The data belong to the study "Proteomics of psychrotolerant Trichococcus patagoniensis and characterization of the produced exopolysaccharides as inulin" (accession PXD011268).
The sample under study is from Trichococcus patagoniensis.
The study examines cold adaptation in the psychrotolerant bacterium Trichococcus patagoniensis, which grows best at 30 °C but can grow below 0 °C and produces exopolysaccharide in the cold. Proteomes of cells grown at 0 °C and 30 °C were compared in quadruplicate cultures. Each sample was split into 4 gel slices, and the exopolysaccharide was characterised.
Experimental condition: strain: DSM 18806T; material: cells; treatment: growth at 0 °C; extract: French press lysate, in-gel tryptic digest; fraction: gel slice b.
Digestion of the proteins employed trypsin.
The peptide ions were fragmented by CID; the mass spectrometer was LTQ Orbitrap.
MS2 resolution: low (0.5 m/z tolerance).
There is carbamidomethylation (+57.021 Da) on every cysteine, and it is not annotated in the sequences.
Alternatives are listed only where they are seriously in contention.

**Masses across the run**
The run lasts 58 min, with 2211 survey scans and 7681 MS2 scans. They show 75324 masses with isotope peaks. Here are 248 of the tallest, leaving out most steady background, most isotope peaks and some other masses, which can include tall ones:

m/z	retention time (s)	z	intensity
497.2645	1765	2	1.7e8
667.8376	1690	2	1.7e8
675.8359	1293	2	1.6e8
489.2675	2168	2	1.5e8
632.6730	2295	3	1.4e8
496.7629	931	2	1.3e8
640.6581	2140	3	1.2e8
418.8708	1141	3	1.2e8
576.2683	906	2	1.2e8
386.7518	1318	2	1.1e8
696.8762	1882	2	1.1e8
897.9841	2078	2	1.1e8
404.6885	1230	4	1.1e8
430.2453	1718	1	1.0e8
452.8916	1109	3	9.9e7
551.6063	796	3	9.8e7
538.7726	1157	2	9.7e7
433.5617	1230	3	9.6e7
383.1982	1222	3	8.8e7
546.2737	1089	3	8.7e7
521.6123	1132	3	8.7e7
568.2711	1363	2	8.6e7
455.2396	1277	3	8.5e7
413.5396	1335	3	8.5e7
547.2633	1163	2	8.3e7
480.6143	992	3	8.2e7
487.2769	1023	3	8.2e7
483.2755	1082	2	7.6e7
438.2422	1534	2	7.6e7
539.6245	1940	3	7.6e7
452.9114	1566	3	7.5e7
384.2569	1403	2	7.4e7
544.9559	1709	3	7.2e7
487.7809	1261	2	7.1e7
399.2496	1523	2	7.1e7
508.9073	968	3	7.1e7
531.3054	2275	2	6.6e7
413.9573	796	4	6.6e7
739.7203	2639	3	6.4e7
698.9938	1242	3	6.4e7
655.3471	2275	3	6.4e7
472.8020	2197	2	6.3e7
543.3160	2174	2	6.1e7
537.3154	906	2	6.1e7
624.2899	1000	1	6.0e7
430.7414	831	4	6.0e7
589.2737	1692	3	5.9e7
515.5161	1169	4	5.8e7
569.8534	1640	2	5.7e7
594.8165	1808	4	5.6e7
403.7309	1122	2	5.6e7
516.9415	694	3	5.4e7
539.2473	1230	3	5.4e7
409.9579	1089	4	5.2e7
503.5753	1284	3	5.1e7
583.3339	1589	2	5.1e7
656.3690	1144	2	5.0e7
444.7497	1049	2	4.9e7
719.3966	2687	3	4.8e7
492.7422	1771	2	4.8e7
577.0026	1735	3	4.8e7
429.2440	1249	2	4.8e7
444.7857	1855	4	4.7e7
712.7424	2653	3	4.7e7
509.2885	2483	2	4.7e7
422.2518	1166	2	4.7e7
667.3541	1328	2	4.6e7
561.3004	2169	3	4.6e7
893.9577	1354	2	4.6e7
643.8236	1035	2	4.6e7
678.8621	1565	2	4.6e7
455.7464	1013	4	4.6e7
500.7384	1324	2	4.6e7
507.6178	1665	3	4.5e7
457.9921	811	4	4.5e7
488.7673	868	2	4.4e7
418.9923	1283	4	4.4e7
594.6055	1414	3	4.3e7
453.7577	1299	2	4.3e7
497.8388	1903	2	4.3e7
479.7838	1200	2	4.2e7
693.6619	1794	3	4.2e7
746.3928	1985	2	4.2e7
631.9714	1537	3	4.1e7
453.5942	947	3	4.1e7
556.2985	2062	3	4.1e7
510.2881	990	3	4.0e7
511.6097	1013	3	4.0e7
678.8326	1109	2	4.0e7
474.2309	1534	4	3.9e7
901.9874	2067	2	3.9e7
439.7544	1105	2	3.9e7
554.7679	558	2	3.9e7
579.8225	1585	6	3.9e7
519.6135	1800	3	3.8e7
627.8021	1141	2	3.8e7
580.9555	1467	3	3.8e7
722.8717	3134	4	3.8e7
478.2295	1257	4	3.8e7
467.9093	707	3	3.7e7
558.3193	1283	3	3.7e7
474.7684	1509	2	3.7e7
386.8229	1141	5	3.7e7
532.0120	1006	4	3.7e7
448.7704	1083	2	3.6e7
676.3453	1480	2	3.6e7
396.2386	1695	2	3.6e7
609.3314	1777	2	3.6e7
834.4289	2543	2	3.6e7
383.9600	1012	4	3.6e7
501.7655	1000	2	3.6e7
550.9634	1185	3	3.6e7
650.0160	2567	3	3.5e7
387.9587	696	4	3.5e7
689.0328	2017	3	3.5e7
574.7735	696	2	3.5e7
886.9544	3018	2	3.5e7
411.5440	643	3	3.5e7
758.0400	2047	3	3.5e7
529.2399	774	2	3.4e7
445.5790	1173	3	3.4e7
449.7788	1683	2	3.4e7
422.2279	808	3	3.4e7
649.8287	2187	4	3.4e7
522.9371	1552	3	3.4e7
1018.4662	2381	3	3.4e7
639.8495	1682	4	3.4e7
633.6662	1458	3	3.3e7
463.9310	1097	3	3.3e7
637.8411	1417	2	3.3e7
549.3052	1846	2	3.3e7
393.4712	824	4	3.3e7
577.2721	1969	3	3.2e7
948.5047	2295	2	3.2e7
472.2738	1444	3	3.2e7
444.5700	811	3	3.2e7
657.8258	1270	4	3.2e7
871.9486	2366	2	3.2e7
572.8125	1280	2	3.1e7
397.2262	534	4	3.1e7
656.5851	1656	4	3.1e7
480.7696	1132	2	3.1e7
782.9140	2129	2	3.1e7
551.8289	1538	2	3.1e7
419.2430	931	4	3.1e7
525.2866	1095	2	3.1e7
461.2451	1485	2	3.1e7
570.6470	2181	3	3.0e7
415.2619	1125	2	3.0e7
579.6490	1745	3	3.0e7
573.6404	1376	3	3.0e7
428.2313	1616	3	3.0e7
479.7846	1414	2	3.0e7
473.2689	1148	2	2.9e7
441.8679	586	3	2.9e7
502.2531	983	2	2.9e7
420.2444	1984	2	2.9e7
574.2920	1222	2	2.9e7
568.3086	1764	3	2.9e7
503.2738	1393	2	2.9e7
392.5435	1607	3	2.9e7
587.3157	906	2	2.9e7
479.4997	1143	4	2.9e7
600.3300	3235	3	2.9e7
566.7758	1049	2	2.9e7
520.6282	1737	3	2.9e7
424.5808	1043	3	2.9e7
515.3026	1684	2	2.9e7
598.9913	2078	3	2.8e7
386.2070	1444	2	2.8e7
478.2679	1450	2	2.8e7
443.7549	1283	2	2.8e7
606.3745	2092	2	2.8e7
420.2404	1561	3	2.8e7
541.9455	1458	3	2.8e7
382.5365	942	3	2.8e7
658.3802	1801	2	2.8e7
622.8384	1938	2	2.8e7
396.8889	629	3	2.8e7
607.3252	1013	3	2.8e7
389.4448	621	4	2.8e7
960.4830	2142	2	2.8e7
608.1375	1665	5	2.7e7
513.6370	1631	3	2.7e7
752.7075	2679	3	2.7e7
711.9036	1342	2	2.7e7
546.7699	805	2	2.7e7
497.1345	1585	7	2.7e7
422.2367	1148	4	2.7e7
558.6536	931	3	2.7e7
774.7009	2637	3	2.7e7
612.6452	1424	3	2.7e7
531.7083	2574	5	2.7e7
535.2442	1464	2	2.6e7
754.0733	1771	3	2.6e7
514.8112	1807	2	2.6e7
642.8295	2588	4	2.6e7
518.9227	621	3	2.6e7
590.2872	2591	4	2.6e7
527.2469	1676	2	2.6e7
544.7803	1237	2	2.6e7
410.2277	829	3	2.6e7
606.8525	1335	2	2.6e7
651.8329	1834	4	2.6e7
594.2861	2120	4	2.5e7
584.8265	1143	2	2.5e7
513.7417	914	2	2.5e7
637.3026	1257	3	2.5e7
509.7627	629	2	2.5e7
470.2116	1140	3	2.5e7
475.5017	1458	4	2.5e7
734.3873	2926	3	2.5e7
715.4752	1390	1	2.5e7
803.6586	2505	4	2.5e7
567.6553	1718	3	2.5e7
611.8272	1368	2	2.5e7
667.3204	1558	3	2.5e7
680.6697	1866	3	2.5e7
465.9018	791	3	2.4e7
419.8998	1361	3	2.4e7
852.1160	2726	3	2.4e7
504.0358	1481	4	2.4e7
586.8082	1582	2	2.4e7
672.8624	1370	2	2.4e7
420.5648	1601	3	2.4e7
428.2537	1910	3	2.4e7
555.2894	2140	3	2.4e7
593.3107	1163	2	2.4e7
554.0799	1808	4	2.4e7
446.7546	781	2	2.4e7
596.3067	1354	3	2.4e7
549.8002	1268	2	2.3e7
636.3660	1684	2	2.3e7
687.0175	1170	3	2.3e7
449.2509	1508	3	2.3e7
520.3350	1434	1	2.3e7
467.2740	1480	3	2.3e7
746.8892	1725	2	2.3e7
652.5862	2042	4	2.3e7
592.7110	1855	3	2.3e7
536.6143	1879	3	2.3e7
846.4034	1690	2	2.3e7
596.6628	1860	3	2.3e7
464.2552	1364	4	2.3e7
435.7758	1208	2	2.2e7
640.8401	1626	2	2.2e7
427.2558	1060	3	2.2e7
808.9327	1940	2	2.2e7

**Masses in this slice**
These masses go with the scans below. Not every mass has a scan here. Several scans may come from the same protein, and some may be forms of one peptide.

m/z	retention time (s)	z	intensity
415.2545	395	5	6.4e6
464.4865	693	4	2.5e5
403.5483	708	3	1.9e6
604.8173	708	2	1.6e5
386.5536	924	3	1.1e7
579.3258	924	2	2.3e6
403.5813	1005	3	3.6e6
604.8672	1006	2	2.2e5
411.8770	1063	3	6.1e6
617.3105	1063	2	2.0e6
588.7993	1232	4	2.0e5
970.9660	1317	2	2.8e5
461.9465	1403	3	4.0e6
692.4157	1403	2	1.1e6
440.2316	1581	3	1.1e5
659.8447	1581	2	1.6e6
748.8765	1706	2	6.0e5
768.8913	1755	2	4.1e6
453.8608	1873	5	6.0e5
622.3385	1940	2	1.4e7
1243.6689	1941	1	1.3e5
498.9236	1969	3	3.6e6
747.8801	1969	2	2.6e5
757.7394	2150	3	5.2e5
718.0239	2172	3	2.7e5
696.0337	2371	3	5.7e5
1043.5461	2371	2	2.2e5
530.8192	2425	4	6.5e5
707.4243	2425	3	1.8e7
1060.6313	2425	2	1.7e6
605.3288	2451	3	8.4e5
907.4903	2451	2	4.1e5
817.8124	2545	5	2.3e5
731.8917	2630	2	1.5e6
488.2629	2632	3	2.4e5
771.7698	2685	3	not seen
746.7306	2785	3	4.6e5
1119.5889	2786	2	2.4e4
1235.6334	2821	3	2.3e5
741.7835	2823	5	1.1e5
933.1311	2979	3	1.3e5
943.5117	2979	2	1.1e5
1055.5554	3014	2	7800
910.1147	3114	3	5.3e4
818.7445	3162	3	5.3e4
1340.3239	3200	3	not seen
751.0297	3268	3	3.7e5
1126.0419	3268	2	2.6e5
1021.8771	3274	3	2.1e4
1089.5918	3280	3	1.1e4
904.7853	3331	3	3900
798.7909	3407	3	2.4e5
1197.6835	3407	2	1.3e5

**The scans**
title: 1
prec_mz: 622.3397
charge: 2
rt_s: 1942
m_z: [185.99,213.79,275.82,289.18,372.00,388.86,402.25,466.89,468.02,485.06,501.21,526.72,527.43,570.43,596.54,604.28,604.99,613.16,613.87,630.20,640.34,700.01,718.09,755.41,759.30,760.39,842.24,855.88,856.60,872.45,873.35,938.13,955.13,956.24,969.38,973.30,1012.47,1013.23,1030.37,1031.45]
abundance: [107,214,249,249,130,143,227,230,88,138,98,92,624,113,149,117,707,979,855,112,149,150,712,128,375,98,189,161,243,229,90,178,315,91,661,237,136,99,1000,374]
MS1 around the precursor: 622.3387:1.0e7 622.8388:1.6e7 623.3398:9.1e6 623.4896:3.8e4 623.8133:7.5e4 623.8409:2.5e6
Best candidate: NVGTIEEVLNR [secure, 99%]
Source protein: ATP synthase subunit beta (atpD, A0A2T5IN88)
Explained peaks: 185.99 (a2), 213.79 (b2), 289.18 (y2), 372.00 (b4), 402.25 (y3), 485.06 (b5), 501.21 (y4), 613.16 (precursor-H2O++), 630.20 (y5), 759.30 (y6), 760.39 (y6 13C), 842.24 (b8), 872.45 (y7), 873.35 (y7 13C), 955.13 (b9), 956.24 (b9 13C), 973.30 (y8), 1012.47 (y9-H2O), 1030.37 (y9), 1031.45 (y9 13C)

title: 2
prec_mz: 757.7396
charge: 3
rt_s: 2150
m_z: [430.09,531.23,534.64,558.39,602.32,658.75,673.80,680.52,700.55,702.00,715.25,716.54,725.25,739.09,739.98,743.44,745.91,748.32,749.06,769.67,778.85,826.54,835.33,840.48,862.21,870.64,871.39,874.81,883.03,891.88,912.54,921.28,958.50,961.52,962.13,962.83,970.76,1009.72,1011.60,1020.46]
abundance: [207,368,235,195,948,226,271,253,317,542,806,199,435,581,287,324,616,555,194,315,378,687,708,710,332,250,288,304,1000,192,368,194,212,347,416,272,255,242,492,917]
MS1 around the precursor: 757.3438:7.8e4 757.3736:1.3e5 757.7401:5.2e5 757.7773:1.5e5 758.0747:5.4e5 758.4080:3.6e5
Best candidate: GKAGNLVQESVTENEIATVVGR [probable, 90%]
Source protein: Chaperone protein ClpB (clpB, A0A2T5IAE4)
Explained peaks: 430.09 (y4), 531.23 (y5), 602.32 (y6), 715.25 (y7), 778.85 (b15++), 835.33 (b16++), 871.39 (b17++), 921.28 (b18++), 958.50 (y9), 1020.46 (b20++)

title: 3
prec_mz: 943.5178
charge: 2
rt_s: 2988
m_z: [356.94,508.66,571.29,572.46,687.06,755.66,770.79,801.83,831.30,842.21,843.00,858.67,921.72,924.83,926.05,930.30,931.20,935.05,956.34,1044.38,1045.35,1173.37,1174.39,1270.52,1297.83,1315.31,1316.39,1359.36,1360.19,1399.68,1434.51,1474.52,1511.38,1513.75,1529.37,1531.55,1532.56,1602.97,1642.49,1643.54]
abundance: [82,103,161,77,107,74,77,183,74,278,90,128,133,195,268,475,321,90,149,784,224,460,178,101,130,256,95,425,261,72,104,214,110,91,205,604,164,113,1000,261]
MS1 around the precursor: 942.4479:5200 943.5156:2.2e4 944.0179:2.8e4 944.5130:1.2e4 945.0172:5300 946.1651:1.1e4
Best candidate: LGIAGDWENPYVTLLPK [secure, 99%]
Source protein: Isoleucine--tRNA ligase (ileS, A0A2T5IR36)
Explained peaks: 356.94 (y3), 571.29 (y5), 572.46 (y5 13C), 801.83 (y14++), 842.21 (b8), 858.67 (y15++), 930.30 (y8), 931.20 (y8 13C), 956.34 (b9), 1044.38 (y9), 1045.35 (y9 13C), 1173.37 (y10), 1174.39 (y10 13C), 1315.31 (b12), 1316.39 (b12 13C), 1359.36 (y11), 1360.19 (y11 13C), 1399.68 (b13-NH3), 1474.52 (y12), 1511.38 (b14-H2O), 1529.37 (b14), 1531.55 (y13), 1532.56 (y13 13C), 1642.49 (b15), 1643.54 (b15 13C)

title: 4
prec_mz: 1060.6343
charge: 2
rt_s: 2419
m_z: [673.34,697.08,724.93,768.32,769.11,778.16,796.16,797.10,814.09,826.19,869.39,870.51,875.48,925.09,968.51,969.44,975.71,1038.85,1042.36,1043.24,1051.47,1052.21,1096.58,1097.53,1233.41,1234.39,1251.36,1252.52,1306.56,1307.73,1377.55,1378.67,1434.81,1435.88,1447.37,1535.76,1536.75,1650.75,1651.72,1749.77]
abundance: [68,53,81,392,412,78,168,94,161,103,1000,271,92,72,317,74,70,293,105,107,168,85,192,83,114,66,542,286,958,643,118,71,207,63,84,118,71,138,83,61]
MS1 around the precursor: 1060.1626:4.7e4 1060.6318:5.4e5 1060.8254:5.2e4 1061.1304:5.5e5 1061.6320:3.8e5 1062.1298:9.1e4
Best candidate: GLTVVDTGAPIKVPVGLGTLGR [secure, 99%]
Source protein: ATP synthase subunit beta (atpD, A0A2T5IN88)
Explained peaks: 673.34 (y7), 768.32 (y16++), 796.16 (b9-H2O), 797.10 (b9-H2O 13C), 814.09 (b9), 826.19 (y17++), 869.39 (y9), 870.51 (y9 13C), 875.48 (y18++), 925.09 (y19++), 968.51 (y10), 969.44 (y10 13C), 975.71 (y20++), 1051.47 (precursor-H2O++), 1096.58 (y11), 1097.53 (y11 13C), 1233.41 (b13-H2O), 1251.36 (b13), 1252.52 (b13 13C), 1306.56 (y13), 1307.73 (y13 13C), 1377.55 (y14), 1378.67 (y14 13C), 1434.81 (y15), 1435.88 (y15 13C), 1535.76 (y16), 1536.75 (y16 13C), 1650.75 (y17), 1651.72 (y17 13C), 1749.77 (y18)

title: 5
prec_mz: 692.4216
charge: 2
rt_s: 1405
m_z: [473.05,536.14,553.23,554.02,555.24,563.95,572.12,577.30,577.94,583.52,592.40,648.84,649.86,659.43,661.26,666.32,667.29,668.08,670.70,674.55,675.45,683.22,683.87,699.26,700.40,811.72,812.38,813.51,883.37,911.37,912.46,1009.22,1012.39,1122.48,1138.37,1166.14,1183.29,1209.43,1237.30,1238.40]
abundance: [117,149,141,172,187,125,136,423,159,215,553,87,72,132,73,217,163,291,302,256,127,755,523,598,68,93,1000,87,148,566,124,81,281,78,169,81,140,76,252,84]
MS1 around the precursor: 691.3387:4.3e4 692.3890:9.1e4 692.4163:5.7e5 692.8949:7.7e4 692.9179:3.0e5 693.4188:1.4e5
Best candidate: SLGNTVLPEKVVK [secure, 99%]
Source protein: Isoleucine--tRNA ligase (ileS, A0A2T5IR36)
Explained peaks: 473.05 (b5 or y4), 554.02 (b6-H2O), 563.95 (y10++), 572.12 (b6), 592.40 (y11++), 648.84 (y12++), 668.08 (b7-NH3), 683.22 (precursor-H2O++), 699.26 (y6), 700.40 (y6 13C), 812.38 (y7), 813.51 (y7 13C), 911.37 (y8), 912.46 (y8 13C), 1012.39 (y9), 1138.37 (b11), 1183.29 (y11), 1209.43 (a12)

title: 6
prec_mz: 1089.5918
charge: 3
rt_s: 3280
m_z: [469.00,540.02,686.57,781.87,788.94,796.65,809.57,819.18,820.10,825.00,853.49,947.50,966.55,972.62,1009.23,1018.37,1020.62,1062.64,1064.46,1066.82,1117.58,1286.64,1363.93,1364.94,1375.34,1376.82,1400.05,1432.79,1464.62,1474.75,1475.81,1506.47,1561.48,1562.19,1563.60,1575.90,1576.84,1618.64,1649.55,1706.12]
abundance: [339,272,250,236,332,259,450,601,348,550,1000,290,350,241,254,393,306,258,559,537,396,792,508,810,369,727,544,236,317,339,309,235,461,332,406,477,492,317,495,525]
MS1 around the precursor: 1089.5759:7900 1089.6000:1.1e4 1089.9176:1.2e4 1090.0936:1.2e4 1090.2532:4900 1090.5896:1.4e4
Best candidate: NIQLAPEVEKALAQLSPTLDAPSAIYEQTR [probable, 90%]
Source protein: Oligopeptidase F (C8U37_11454, A0A2T5IHP8)
Explained peaks: 781.87 (y14++), 809.57 (y6), 825.00 (y15++), 853.49 (b16++), 1009.23 (b19++), 1066.82 (b20++), 1286.64 (b25++), 1363.93 (y12), 1400.05 (y26++), 1464.62 (y13), 1562.19 (y14), 1706.12 (b16)

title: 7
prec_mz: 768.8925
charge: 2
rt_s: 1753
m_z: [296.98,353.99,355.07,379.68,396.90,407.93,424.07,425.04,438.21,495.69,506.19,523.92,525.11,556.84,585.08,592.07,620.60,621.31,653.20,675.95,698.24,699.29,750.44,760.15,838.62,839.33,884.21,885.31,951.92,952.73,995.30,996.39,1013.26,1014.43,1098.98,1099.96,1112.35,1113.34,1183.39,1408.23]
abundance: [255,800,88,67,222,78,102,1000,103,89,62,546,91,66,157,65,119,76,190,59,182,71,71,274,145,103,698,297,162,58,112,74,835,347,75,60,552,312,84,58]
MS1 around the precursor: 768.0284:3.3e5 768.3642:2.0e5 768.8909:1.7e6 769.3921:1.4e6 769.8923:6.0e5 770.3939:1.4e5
Best candidate: no reliable match

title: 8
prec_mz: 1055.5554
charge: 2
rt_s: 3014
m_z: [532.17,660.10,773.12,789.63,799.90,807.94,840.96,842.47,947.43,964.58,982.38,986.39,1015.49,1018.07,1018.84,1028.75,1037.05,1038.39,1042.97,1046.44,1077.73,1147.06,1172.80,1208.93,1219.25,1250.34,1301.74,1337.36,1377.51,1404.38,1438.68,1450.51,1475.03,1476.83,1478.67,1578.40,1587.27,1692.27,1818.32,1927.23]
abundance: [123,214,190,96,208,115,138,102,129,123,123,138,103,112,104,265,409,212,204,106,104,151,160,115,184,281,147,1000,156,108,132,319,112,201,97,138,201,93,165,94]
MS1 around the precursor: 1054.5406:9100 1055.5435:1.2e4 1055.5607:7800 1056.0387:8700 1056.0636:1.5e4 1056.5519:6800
Best candidate: APTFDQLSSNFEILETGIK [probable, 90%]
Source protein: ATP synthase subunit beta (atpD, A0A2T5IN88)
Explained peaks: 532.17 (b5), 660.10 (y6 or b6), 773.12 (b7 or y7), 789.63 (y14++), 947.43 (b9), 1046.44 (precursor-H2O++), 1250.34 (y11), 1337.36 (y12 or b12), 1450.51 (y13), 1578.40 (y14)

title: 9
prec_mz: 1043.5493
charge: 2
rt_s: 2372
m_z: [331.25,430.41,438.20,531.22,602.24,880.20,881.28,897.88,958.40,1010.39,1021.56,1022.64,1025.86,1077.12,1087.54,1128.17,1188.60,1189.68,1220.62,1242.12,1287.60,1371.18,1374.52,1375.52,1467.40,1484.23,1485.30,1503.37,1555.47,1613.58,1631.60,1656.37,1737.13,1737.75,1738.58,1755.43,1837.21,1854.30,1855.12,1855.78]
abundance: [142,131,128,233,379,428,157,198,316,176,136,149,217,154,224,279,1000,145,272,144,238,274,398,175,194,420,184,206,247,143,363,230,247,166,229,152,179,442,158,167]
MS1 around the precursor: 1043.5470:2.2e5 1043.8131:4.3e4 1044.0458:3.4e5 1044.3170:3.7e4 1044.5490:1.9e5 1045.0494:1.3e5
Relative to scan 2, this peptide measures about 185.11 Da lighter. Shared peaks include scan 2's y5, y6 and y9.
Best candidate: AGNLVQESVTENEIATVVGR [secure, 99%]
Source protein: Chaperone protein ClpB (clpB, A0A2T5IAE4)
Explained peaks: 331.25 (y3), 438.20 (b5-NH3), 531.22 (y5), 602.24 (y6), 880.20 (b9-H2O), 958.40 (y9), 1087.54 (y10), 1128.17 (b11), 1188.60 (y11), 1189.68 (y11 13C), 1287.60 (y12), 1374.52 (y13), 1375.52 (y13 13C), 1467.40 (b14-NH3), 1484.23 (b14), 1485.30 (b14 13C), 1503.37 (y14), 1555.47 (b15), 1613.58 (y15-H2O), 1631.60 (y15), 1656.37 (b16), 1737.75 (b17-H2O), 1738.58 (b17-NH3), 1755.43 (b17)

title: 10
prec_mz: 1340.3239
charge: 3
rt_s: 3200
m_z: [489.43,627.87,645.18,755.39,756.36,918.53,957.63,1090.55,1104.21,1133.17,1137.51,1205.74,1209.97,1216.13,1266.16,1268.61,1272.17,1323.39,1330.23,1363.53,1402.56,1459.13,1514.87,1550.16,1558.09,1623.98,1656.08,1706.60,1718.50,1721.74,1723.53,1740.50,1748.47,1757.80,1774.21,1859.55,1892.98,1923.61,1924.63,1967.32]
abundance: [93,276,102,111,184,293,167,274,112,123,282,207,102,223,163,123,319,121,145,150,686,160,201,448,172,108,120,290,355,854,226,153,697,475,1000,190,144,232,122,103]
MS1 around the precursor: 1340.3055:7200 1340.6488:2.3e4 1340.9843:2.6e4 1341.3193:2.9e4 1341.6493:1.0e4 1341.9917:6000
Best candidate: SVNTATAQMAQIFANVASSQYGGCSADRVDEVLAPYAR [probable, 90%]
Source protein: Ribonucleoside-triphosphate reductase class III catalytic subunit (C8U37_11194, A0A2T5IJN1)
Explained peaks: 645.18 (b7), 918.53 (y8 or y17++), 1363.53 (b13), 1402.56 (y26++), 1459.13 (y27++), 1558.09 (y29++), 1623.98 (y30++), 1656.08 (b32-H2O++), 1718.50 (b17), 1721.74 (y15 or b33++), 1723.53 (y32++), 1748.47 (b34-H2O++), 1757.80 (b34++), 1774.21 (y33++), 1859.55 (y35++), 1892.98 (b19)

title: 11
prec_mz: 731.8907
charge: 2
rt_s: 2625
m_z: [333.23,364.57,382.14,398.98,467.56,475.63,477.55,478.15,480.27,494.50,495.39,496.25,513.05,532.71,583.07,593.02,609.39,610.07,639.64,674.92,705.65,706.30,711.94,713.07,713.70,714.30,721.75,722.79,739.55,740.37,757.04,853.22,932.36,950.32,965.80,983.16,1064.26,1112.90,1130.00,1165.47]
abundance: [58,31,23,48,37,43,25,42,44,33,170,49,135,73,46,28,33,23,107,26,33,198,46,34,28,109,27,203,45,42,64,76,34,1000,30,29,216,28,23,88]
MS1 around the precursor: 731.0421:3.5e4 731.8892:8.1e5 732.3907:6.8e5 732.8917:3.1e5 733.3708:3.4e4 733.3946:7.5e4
Best candidate: LALTNPFPEFTGR [secure, 99%]
Source protein: Glutamate synthase (NADH) small subunit (C8U37_10540, A0A2T5IMU9)
Explained peaks: 398.98 (b4), 475.63 (y8++), 480.27 (y4), 513.05 (b5), 532.71 (y9++), 593.02 (b6-NH3), 610.07 (b6), 639.64 (y11++), 706.30 (y6), 722.79 (precursor-H2O++), 853.22 (y7), 932.36 (y8-H2O), 950.32 (y8), 983.16 (b9), 1064.26 (y9), 1165.47 (y10)

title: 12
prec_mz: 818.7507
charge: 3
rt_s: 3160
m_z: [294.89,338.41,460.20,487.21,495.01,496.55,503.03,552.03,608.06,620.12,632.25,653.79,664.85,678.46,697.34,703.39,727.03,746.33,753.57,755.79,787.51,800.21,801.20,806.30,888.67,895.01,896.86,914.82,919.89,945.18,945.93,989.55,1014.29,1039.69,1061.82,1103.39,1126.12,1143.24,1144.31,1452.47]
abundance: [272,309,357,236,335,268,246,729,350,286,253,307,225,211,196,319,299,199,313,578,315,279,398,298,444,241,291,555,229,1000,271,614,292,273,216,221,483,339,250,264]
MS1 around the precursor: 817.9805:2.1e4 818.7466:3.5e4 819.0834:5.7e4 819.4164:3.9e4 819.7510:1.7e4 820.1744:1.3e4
Best candidate: YRELQDIIAILGM(+15.99)DELSDSEK [probable, 90%]
Source protein: ATP synthase subunit beta (atpD, A0A2T5IN88)
Explained peaks: 460.20 (b7++ or y4-H2O), 552.03 (b9++), 608.06 (b10++), 620.12 (y11++), 664.85 (b11++), 678.46 (y6), 888.67 (b15++)

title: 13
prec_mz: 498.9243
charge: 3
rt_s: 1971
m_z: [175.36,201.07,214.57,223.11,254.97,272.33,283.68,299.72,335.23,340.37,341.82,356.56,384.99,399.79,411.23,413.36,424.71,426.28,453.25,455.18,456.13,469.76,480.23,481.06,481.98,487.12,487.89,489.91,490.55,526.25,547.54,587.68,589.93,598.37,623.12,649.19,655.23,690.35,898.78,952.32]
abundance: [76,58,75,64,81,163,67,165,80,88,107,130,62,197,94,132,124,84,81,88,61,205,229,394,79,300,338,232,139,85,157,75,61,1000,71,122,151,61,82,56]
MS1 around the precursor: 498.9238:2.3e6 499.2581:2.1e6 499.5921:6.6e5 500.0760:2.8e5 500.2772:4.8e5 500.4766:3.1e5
Best candidate: WLTPNGNWIHEK [probable, 90%]
Source protein: Carboxyl-terminal processing protease (C8U37_10811, A0A2T5IKU0)
Explained peaks: 335.23 (b6++), 356.56 (y5++), 413.36 (y3), 480.23 (b4-H2O), 526.25 (y4), 547.54 (y9++), 598.37 (y10++), 655.23 (y11++), 952.32 (b8-NH3)

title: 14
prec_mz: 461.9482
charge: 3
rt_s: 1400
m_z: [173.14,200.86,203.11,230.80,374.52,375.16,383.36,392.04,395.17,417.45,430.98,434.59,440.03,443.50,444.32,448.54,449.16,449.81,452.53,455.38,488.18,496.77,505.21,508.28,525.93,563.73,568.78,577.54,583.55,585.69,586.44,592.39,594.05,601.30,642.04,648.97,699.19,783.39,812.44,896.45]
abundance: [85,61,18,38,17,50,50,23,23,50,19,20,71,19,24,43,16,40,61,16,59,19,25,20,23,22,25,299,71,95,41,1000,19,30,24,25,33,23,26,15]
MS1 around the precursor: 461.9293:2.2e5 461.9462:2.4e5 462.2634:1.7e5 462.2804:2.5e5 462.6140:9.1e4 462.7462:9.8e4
Same neutral mass as scan 5, in a different charge state and at about the same time. Recurring here: that scan's y6, y7, y10++, y11++ and y12++.
Best candidate: SLGNTVLPEKVVK [secure, 99%]
Source protein: Isoleucine--tRNA ligase (ileS, A0A2T5IR36)
Explained peaks: 173.14 (y3++ or a2), 200.86 (b2), 563.73 (y10++), 592.39 (y11++), 648.97 (y12++), 699.19 (y6), 812.44 (y7)

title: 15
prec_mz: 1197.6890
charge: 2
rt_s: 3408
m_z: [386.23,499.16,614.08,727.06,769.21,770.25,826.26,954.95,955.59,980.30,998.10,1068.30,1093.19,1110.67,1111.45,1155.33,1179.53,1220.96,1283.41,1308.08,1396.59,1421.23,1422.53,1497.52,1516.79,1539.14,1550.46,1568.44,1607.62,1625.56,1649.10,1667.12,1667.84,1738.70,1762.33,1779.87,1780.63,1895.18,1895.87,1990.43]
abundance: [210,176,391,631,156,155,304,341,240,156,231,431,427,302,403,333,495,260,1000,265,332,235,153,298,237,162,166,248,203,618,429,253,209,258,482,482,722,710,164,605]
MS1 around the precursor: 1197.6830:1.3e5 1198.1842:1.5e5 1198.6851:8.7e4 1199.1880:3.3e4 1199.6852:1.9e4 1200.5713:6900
Best candidate: EQLLTAIQTLQSLEVIDLPAAK [secure, 99%]
Source protein: V/A-type H+-transporting ATPase subunit I (C8U37_101249, A0A2T5IRF8)
Explained peaks: 499.16 (y5), 614.08 (y6), 727.06 (y7), 769.21 (b7), 826.26 (y8), 955.59 (y18++), 980.30 (b9-H2O), 998.10 (b9), 1068.30 (y10), 1111.45 (b10), 1155.33 (y11), 1283.41 (y12), 1396.59 (y13), 1422.53 (b13-NH3), 1497.52 (y14), 1550.46 (b14-H2O), 1568.44 (b14), 1607.62 (y15-H2O), 1625.56 (y15), 1738.70 (y16), 1780.63 (b16), 1895.87 (b17)

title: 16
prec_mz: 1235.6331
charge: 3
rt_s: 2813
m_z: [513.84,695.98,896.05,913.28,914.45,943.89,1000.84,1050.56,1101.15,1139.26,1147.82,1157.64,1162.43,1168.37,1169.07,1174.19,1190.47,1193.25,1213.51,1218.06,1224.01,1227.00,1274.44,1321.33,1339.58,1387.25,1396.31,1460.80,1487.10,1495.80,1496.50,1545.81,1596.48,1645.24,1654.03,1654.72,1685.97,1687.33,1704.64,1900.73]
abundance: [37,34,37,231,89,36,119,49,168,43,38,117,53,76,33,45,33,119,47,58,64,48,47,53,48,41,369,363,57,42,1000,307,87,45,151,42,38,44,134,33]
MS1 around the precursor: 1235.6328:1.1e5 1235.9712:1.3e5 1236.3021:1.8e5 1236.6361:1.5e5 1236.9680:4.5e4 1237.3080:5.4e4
Best candidate: LALTDTVAENEYALTVDDADASDVSVIPTVLKNNK [probable, 90%]
Source protein: V/A-type H+-transporting ATPase subunit I (C8U37_101249, A0A2T5IRF8)
Explained peaks: 513.84 (y9++), 913.28 (y8), 943.89 (y18++), 1000.84 (y19++), 1050.56 (y20++), 1101.15 (y21++), 1157.64 (y22++ or b11), 1174.19 (y33+++), 1193.25 (y23++), 1274.44 (y24++), 1387.25 (y26-H2O++), 1396.31 (y26++), 1460.80 (y27++), 1496.50 (y28++), 1545.81 (y29++), 1596.48 (y30++), 1654.03 (y31++), 1704.64 (b16 or y32++)

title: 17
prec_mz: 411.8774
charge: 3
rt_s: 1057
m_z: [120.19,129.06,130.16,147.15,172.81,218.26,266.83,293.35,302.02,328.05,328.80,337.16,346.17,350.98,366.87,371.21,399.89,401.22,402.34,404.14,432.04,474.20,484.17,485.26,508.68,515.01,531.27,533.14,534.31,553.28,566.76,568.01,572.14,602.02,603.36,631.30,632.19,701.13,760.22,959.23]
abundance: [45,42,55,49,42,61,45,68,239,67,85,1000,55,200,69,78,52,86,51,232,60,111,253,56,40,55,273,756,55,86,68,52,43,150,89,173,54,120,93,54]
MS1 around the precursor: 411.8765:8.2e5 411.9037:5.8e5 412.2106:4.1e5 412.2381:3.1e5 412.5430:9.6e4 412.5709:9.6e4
Best candidate: TAKDWVEGEAK [secure, 99%]
Source protein: Ribonucleoside-triphosphate reductase class III catalytic subunit (C8U37_11194, A0A2T5IJN1)
Explained peaks: 129.06 (y1-H2O), 147.15 (y1), 172.81 (b2), 302.02 (b5++), 350.98 (b6++), 404.14 (y4), 508.68 (b9++), 531.27 (y9++), 533.14 (y5), 534.31 (y5 13C), 566.76 (y10++), 602.02 (b5), 701.13 (b6)

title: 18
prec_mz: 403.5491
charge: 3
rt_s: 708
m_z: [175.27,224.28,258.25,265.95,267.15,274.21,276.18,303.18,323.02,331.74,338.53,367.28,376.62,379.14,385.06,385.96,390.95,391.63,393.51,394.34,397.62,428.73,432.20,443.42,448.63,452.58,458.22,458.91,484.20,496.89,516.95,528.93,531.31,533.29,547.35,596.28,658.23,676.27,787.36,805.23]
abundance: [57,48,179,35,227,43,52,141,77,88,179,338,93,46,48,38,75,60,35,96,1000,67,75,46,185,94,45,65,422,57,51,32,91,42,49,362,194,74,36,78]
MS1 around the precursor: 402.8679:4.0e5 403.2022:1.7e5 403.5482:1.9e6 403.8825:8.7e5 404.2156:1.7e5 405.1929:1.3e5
Best candidate: QIAYAEEKTR [secure, 99%]
Source protein: Ribonucleoside-triphosphate reductase class III catalytic subunit (C8U37_11194, A0A2T5IJN1)
Explained peaks: 175.27 (y1), 258.25 (y2-H2O or y4-H2O++), 267.15 (y4++), 274.21 (b5++), 276.18 (y2), 331.74 (y5++), 338.53 (b6++), 367.28 (y6++), 394.34 (b7-H2O++), 397.62 (precursor-H2O+++), 448.63 (y7++), 484.20 (y8++), 533.29 (y4), 547.35 (b5), 658.23 (b6-H2O), 676.27 (b6), 787.36 (b7-H2O), 805.23 (b7)

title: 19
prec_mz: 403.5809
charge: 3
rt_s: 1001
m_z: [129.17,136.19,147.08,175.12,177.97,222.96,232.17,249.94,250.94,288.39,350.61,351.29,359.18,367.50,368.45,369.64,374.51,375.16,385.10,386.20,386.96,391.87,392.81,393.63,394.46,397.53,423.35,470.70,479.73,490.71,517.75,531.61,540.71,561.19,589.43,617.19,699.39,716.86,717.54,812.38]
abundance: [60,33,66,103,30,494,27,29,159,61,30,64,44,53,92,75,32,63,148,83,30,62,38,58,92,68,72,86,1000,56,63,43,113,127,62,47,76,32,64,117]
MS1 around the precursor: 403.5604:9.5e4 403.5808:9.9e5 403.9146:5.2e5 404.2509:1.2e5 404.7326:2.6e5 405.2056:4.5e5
Best candidate: SYLKKESLIK [secure, 99%]
Source protein: V/A-type H+-transporting ATPase subunit I (C8U37_101249, A0A2T5IRF8)
Explained peaks: 129.17 (y1-H2O), 136.19 (immonium Y), 147.08 (y1), 222.96 (a2), 250.94 (b2 or b6+++), 359.18 (y6++), 423.35 (y7++), 479.73 (y8++), 561.19 (y9++), 589.43 (y5), 717.54 (y6)

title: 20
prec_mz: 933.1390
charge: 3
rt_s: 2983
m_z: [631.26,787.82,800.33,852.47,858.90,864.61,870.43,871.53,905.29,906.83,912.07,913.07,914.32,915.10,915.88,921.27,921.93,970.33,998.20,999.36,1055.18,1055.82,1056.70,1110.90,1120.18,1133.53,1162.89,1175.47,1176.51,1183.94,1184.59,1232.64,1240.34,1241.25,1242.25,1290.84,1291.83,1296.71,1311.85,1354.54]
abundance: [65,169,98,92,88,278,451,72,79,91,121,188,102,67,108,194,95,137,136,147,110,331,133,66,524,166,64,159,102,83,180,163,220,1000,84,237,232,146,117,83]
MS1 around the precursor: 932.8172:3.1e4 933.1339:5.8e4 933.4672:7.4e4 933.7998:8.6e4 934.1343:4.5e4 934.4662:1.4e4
Best candidate: TSQNQEDQYEALEKYGIDLVQAVR [secure, 99%]
Source protein: Chaperone protein ClpB (clpB, A0A2T5IAE4)
Explained peaks: 631.26 (y11++), 787.82 (y14++), 800.33 (y7), 852.47 (y15++), 870.43 (y22+++), 905.29 (b15-H2O++), 970.33 (y9), 998.20 (y17++), 999.36 (b17++), 1055.82 (y18++), 1110.90 (y19-H2O++), 1120.18 (y19++), 1133.53 (y10), 1162.89 (b20++), 1183.94 (y20++), 1241.25 (y21++), 1311.85 (b23++)

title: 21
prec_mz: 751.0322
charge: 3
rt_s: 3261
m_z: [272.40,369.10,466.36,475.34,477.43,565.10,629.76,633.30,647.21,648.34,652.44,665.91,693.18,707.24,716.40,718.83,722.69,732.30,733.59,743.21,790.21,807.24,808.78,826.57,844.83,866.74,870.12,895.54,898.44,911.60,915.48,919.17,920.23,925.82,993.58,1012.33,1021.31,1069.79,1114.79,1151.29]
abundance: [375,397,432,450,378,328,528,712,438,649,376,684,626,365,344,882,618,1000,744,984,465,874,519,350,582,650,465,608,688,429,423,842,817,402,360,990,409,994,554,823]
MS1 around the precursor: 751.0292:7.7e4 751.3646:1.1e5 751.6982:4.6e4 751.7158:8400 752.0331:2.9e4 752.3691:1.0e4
Best candidate: IALESEGNPEAFWNIFEER [probable, 90%]
Source protein: Ribonucleoside-triphosphate reductase class III catalytic subunit (C8U37_11194, A0A2T5IJN1)
Explained peaks: 629.76 (b12++), 693.18 (y5), 722.69 (b13++), 807.24 (y6), 911.60 (b9), 993.58 (y7), 1069.79 (y18++)

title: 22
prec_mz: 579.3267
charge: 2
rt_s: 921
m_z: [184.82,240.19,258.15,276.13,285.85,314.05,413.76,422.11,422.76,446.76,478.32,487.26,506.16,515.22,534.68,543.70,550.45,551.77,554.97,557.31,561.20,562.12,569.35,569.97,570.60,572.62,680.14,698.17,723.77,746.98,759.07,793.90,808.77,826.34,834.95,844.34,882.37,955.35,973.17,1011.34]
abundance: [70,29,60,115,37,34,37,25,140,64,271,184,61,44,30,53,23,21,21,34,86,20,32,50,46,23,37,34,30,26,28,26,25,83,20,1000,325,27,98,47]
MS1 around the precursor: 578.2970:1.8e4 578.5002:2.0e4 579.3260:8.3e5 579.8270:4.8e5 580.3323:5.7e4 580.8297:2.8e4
Best candidate: ALEPLKTEEK [secure, 99%]
Source protein: V/A-type H+-transporting ATPase subunit I (C8U37_101249, A0A2T5IRF8)
Explained peaks: 184.82 (b2), 258.15 (y2-H2O), 276.13 (y2), 314.05 (b3), 422.76 (y7++), 478.32 (y8-H2O++), 487.26 (y8++), 543.70 (y9++), 826.34 (y7-H2O), 844.34 (y7), 882.37 (b8), 955.35 (y8-H2O), 973.17 (y8), 1011.34 (b9)

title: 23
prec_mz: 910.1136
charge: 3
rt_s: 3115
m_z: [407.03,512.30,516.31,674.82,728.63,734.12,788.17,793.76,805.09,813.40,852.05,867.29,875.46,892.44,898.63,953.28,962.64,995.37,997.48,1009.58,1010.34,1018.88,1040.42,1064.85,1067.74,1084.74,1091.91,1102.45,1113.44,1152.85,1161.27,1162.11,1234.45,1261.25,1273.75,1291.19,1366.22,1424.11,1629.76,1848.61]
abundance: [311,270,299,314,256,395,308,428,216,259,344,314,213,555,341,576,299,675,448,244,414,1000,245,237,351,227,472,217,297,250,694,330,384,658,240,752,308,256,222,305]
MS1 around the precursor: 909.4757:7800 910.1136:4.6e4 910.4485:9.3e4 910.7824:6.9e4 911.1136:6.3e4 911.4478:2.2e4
Best candidate: SNVNNYLTNQLTNWANM(+15.99)NNVFLK [probable, 90%]
Source protein: Cyclic-di-AMP phosphodiesterase (C8U37_11363, A0A2T5IIK3)
Explained peaks: 407.03 (y3), 734.12 (y6 or y12++), 805.09 (b7), 867.29 (b15++), 962.64 (y16++), 995.37 (y8), 997.48 (b17++), 1018.88 (y17++), 1152.85 (b20-H2O++ or b20-NH3++), 1161.27 (b20++), 1234.45 (y10-H2O), 1261.25 (b11), 1291.19 (b22++), 1366.22 (y11)

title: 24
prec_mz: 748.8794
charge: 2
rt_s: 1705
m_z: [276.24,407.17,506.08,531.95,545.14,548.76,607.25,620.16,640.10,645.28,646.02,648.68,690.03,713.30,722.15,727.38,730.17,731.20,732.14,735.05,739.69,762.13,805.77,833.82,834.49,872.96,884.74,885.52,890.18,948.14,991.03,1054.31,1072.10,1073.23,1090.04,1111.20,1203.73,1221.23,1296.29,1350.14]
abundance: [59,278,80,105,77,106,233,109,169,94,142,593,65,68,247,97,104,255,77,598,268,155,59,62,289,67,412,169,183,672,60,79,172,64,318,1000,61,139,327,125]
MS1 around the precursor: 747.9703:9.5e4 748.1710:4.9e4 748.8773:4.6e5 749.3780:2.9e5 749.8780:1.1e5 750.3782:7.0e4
Best candidate: SLGQYNVQTVMEK [secure, 99%]
Source protein: Cyclic-di-AMP phosphodiesterase (C8U37_11363, A0A2T5IIK3)
Explained peaks: 407.17 (y3), 506.08 (y4), 531.95 (b5-NH3), 607.25 (y5), 620.16 (y10++), 646.02 (b6-NH3), 648.68 (y11++), 735.05 (y6), 739.69 (precursor-H2O++), 762.13 (b7), 872.96 (b8-NH3), 890.18 (b8), 948.14 (y8), 991.03 (b9), 1072.10 (b10-H2O), 1111.20 (y9), 1221.23 (b11), 1296.29 (y11), 1350.14 (b12)

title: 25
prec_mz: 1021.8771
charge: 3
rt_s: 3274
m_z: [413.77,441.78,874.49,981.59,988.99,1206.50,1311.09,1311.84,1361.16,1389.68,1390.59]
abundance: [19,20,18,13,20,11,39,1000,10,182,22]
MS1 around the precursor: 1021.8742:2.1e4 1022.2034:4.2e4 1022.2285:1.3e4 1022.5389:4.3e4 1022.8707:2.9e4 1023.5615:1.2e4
Best candidate: VWGVPLPIFYAENGEPVITPETIDHAAK [uncertain, 60%]
Source protein: Isoleucine--tRNA ligase (ileS, A0A2T5IR36), if the peptide is right
Explained peaks: 981.59 (y9), 988.99 (y27+++), 1311.84 (y24++), 1389.68 (y26++)

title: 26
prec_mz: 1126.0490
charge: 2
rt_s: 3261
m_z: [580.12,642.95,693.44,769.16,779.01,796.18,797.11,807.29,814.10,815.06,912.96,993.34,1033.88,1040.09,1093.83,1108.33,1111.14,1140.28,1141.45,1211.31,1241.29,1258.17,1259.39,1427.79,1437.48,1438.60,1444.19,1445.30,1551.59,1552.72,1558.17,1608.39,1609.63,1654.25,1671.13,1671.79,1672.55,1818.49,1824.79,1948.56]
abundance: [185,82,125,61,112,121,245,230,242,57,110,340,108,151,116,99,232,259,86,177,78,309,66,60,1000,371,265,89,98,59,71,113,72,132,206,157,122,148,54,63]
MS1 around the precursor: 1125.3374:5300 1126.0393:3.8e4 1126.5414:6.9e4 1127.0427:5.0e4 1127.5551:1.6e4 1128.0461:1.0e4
Best candidate: IALESEGNPEAFWNIFEER [secure, 99%]
Source protein: Ribonucleoside-triphosphate reductase class III catalytic subunit (C8U37_11194, A0A2T5IJN1)
Explained peaks: 580.12 (y4), 642.95 (b6), 796.18 (b8-H2O), 797.11 (b8-NH3), 807.29 (y6), 814.10 (b8), 815.06 (b8 13C), 912.96 (y15++), 993.34 (y7), 1033.88 (y17++), 1040.09 (b10), 1111.14 (b11), 1140.28 (y8), 1141.45 (y8 13C), 1211.31 (y9), 1241.29 (b12-NH3), 1258.17 (b12), 1437.48 (y11), 1438.60 (y11 13C), 1444.19 (b13), 1445.30 (b13 13C), 1551.59 (y12), 1552.72 (y12 13C), 1608.39 (y13), 1671.79 (b15), 1818.49 (b16), 1824.79 (y15)

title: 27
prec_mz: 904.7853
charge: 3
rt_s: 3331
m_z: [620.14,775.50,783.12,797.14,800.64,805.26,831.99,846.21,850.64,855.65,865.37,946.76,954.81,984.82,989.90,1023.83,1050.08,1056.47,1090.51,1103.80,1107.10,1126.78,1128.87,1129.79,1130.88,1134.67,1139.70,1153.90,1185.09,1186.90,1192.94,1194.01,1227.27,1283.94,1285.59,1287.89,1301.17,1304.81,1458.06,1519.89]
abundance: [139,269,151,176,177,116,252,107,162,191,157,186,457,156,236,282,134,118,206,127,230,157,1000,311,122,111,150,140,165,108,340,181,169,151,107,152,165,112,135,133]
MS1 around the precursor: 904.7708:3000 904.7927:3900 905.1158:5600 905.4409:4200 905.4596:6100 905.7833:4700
Against scan 23, the neutral mass is about 15.98 Da lighter. Recurring here: that scan's b7. Shifted by that mass, divided by the ion's charge: scan 23's b17++ to 989.90, y16++ to 954.81.
Best candidate: SNVNNYLTNQLTNWANMNNVFLK [uncertain, 60%]
Source protein: Cyclic-di-AMP phosphodiesterase (C8U37_11363, A0A2T5IIK3), if the peptide is right
Explained peaks: 620.14 (y5), 783.12 (y13++), 805.26 (b7), 831.99 (b14++), 865.37 (y7), 954.81 (y16++), 989.90 (b17++), 1153.90 (b20++), 1227.27 (b21++), 1283.94 (b22++)

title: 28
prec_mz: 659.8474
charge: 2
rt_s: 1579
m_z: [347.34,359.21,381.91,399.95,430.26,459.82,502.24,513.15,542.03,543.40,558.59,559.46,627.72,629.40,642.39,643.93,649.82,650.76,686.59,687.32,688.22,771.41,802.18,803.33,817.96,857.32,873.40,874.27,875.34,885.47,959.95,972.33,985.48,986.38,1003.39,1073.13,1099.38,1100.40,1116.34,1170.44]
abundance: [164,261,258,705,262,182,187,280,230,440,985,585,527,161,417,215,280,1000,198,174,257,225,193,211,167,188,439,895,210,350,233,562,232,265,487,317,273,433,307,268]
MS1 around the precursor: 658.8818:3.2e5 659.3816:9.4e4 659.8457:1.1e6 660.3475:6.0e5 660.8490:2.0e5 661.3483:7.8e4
Best candidate: M(+15.99)AQSNIDLALAR [secure, 99%]
Source protein: Cyclic-di-AMP phosphodiesterase (C8U37_11363, A0A2T5IIK3)
Explained peaks: 359.21 (y3), 430.26 (y4), 543.40 (y5), 650.76 (precursor-H2O++), 771.41 (y7), 885.47 (y8), 972.33 (y9), 1100.40 (y10)

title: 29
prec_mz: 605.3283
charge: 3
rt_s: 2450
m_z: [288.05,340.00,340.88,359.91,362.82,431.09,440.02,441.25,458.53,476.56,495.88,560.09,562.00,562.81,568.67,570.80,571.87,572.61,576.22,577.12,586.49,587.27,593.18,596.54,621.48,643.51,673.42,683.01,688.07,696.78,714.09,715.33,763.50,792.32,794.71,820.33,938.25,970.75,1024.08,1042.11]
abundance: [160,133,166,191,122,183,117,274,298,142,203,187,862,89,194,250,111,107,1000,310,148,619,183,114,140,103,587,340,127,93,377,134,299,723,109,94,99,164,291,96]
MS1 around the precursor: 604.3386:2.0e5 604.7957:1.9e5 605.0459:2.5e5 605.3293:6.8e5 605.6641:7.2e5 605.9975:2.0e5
Best candidate: VIGQEEAVESVTNAVLR [probable, 90%]
Source protein: Chaperone protein ClpB (clpB, A0A2T5IAE4)
Explained peaks: 288.05 (y2), 441.25 (y4-NH3), 458.53 (y4), 572.61 (y5), 673.42 (y6), 714.09 (b14++), 820.33 (b16++)

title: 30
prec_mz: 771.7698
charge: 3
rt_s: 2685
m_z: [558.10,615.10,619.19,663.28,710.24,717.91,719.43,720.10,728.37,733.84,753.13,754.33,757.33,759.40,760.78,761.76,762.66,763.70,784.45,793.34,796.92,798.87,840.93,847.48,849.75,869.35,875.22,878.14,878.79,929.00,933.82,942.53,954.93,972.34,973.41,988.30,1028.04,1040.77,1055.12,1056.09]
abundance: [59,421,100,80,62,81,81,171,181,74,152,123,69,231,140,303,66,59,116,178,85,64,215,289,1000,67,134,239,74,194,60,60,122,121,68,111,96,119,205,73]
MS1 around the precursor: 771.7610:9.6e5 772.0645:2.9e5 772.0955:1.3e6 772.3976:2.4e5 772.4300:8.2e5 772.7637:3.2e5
Best candidate: AGLQSPNRPIGSFLFLGPTGVGK [probable, 90%]
Source protein: Chaperone protein ClpB (clpB, A0A2T5IAE4)
Explained peaks: 558.10 (y6), 615.10 (y7), 663.28 (b13++), 710.24 (y8-H2O), 720.10 (b14++), 728.37 (y8), 784.45 (b15-H2O++), 793.34 (b15++), 840.93 (b16-H2O++), 849.75 (b16++), 869.35 (b17-H2O++), 875.22 (y9), 878.14 (b17++), 929.00 (y18++), 972.34 (y19++), 988.30 (y10)

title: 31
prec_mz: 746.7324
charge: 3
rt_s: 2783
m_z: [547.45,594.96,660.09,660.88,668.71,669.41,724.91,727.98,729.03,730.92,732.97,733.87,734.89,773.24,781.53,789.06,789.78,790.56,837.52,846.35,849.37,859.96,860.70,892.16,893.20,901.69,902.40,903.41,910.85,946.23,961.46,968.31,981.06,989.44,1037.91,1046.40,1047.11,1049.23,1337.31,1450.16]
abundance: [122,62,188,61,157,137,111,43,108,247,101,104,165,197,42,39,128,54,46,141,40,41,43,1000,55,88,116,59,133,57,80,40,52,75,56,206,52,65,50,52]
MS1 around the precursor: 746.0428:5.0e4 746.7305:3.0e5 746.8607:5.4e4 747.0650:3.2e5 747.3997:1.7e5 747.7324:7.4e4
Best candidate: KAPTFDQLSSNFEILETGIK [secure, 99%]
Source protein: ATP synthase subunit beta (atpD, A0A2T5IN88)
Explained peaks: 547.45 (y5), 660.09 (b6 or y6), 668.71 (b12++), 669.41 (y12++), 732.97 (b13++), 773.24 (y7), 789.78 (y14++ or b14++), 846.35 (b15++), 902.40 (y8), 903.41 (y8 13C), 910.85 (b16++), 961.46 (b17++), 981.06 (b18-H2O++), 1046.40 (b19++ or y19-H2O++)

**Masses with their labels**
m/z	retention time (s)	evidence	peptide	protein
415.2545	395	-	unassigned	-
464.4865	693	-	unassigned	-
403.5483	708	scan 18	QIAYAEEKTR	Ribonucleoside-triphosphate reductase class III catalytic subunit (A0A2T5IJN1)
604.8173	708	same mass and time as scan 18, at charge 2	QIAYAEEKTR	Ribonucleoside-triphosphate reductase class III catalytic subunit (A0A2T5IJN1)
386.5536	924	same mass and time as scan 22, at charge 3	ALEPLKTEEK	V/A-type H+-transporting ATPase subunit I (A0A2T5IRF8)
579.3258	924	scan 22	ALEPLKTEEK	V/A-type H+-transporting ATPase subunit I (A0A2T5IRF8)
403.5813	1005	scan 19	SYLKKESLIK	V/A-type H+-transporting ATPase subunit I (A0A2T5IRF8)
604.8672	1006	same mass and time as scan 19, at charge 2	SYLKKESLIK	V/A-type H+-transporting ATPase subunit I (A0A2T5IRF8)
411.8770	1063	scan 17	TAKDWVEGEAK	Ribonucleoside-triphosphate reductase class III catalytic subunit (A0A2T5IJN1)
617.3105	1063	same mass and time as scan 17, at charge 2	TAKDWVEGEAK	Ribonucleoside-triphosphate reductase class III catalytic subunit (A0A2T5IJN1)
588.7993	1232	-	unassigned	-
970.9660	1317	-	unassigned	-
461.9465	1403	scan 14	SLGNTVLPEKVVK	ileS
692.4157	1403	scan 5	SLGNTVLPEKVVK	ileS
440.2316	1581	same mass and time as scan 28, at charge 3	M(+15.99)AQSNIDLALAR	Cyclic-di-AMP phosphodiesterase (A0A2T5IIK3)
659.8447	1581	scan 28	M(+15.99)AQSNIDLALAR	Cyclic-di-AMP phosphodiesterase (A0A2T5IIK3)
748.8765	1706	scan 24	SLGQYNVQTVMEK	Cyclic-di-AMP phosphodiesterase (A0A2T5IIK3)
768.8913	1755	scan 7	unassigned	-
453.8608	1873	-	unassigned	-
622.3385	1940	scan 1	NVGTIEEVLNR	atpD
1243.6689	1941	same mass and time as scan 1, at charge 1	NVGTIEEVLNR	atpD
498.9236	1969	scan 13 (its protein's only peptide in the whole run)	WLTPNGNWIHEK	Carboxyl-terminal processing protease (A0A2T5IKU0) (rests on one peptide)
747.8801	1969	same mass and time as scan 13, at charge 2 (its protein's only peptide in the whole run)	WLTPNGNWIHEK	Carboxyl-terminal processing protease (A0A2T5IKU0) (rests on one peptide)
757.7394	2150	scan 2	GKAGNLVQESVTENEIATVVGR	clpB
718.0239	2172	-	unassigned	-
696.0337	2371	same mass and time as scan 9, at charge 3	AGNLVQESVTENEIATVVGR	clpB
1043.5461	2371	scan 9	AGNLVQESVTENEIATVVGR	clpB
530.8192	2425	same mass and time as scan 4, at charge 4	GLTVVDTGAPIKVPVGLGTLGR	atpD
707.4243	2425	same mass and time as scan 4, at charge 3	GLTVVDTGAPIKVPVGLGTLGR	atpD
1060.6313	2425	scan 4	GLTVVDTGAPIKVPVGLGTLGR	atpD
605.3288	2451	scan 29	VIGQEEAVESVTNAVLR	clpB
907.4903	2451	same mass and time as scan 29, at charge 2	VIGQEEAVESVTNAVLR	clpB
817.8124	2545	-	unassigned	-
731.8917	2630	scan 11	LALTNPFPEFTGR	Glutamate synthase (NADH) small subunit (A0A2T5IMU9)
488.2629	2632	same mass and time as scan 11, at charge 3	LALTNPFPEFTGR	Glutamate synthase (NADH) small subunit (A0A2T5IMU9)
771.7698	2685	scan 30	AGLQSPNRPIGSFLFLGPTGVGK	clpB
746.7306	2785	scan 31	KAPTFDQLSSNFEILETGIK	atpD
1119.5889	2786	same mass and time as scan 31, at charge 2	KAPTFDQLSSNFEILETGIK	atpD
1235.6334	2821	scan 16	LALTDTVAENEYALTVDDADASDVSVIPTVLKNNK	V/A-type H+-transporting ATPase subunit I (A0A2T5IRF8)
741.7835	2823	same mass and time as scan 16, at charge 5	LALTDTVAENEYALTVDDADASDVSVIPTVLKNNK	V/A-type H+-transporting ATPase subunit I (A0A2T5IRF8)
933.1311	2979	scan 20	TSQNQEDQYEALEKYGIDLVQAVR	clpB
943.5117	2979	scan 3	LGIAGDWENPYVTLLPK	ileS
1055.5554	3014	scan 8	APTFDQLSSNFEILETGIK	atpD
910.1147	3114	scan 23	SNVNNYLTNQLTNWANM(+15.99)NNVFLK	Cyclic-di-AMP phosphodiesterase (A0A2T5IIK3)
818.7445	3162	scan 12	YRELQDIIAILGM(+15.99)DELSDSEK	atpD
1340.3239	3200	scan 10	SVNTATAQMAQIFANVASSQYGGCSADRVDEVLAPYAR	Ribonucleoside-triphosphate reductase class III catalytic subunit (A0A2T5IJN1)
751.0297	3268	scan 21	IALESEGNPEAFWNIFEER	Ribonucleoside-triphosphate reductase class III catalytic subunit (A0A2T5IJN1)
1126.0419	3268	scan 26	IALESEGNPEAFWNIFEER	Ribonucleoside-triphosphate reductase class III catalytic subunit (A0A2T5IJN1)
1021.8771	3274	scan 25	VWGVPLPIFYAENGEPVITPETIDHAAK (uncertain)	ileS, if the peptide is right
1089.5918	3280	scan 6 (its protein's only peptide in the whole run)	NIQLAPEVEKALAQLSPTLDAPSAIYEQTR	Oligopeptidase F (A0A2T5IHP8) (rests on one peptide)
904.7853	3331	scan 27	SNVNNYLTNQLTNWANMNNVFLK (uncertain)	Cyclic-di-AMP phosphodiesterase (A0A2T5IIK3), if the peptide is right
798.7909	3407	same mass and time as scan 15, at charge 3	EQLLTAIQTLQSLEVIDLPAAK	V/A-type H+-transporting ATPase subunit I (A0A2T5IRF8)
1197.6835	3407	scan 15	EQLLTAIQTLQSLEVIDLPAAK	V/A-type H+-transporting ATPase subunit I (A0A2T5IRF8)

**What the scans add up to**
- Scans 1, 4, 8, 12 and 31: 5 peptides of ATP synthase subunit beta (atpD, A0A2T5IN88). These scans cover residues 75-96, 123-142, 379-399 and 457-467 of its 477 residues.
- Scans 2, 9, 20, 29 and 30: 5 peptides of Chaperone protein ClpB (clpB, A0A2T5IAE4). These scans cover residues 152-175, 527-548, 576-592 and 595-617 of its 873 residues.
- Scans 3, 5 and 14: 2 peptides of Isoleucine--tRNA ligase (ileS, A0A2T5IR36). These scans cover residues 142-158 and 597-609 of its 926 residues. Scan 25 may belong here too.
- Scans 10, 17, 18, 21 and 26: 4 peptides of Ribonucleoside-triphosphate reductase class III catalytic subunit (C8U37_11194, A0A2T5IJN1). These scans cover residues 225-262, 271-291 and 443-461 of its 740 residues.
- Scans 15, 16, 19 and 22: 4 peptides of V/A-type H+-transporting ATPase subunit I (C8U37_101249, A0A2T5IRF8). These scans cover residues 19-40, 77-86, 308-342 and 635-644 of its 654 residues.
- Scans 23, 24 and 28: 3 peptides of Cyclic-di-AMP phosphodiesterase (C8U37_11363, A0A2T5IIK3). These scans cover residues 209-231, 295-306 and 621-633 of its 672 residues. Scan 27 may belong here too.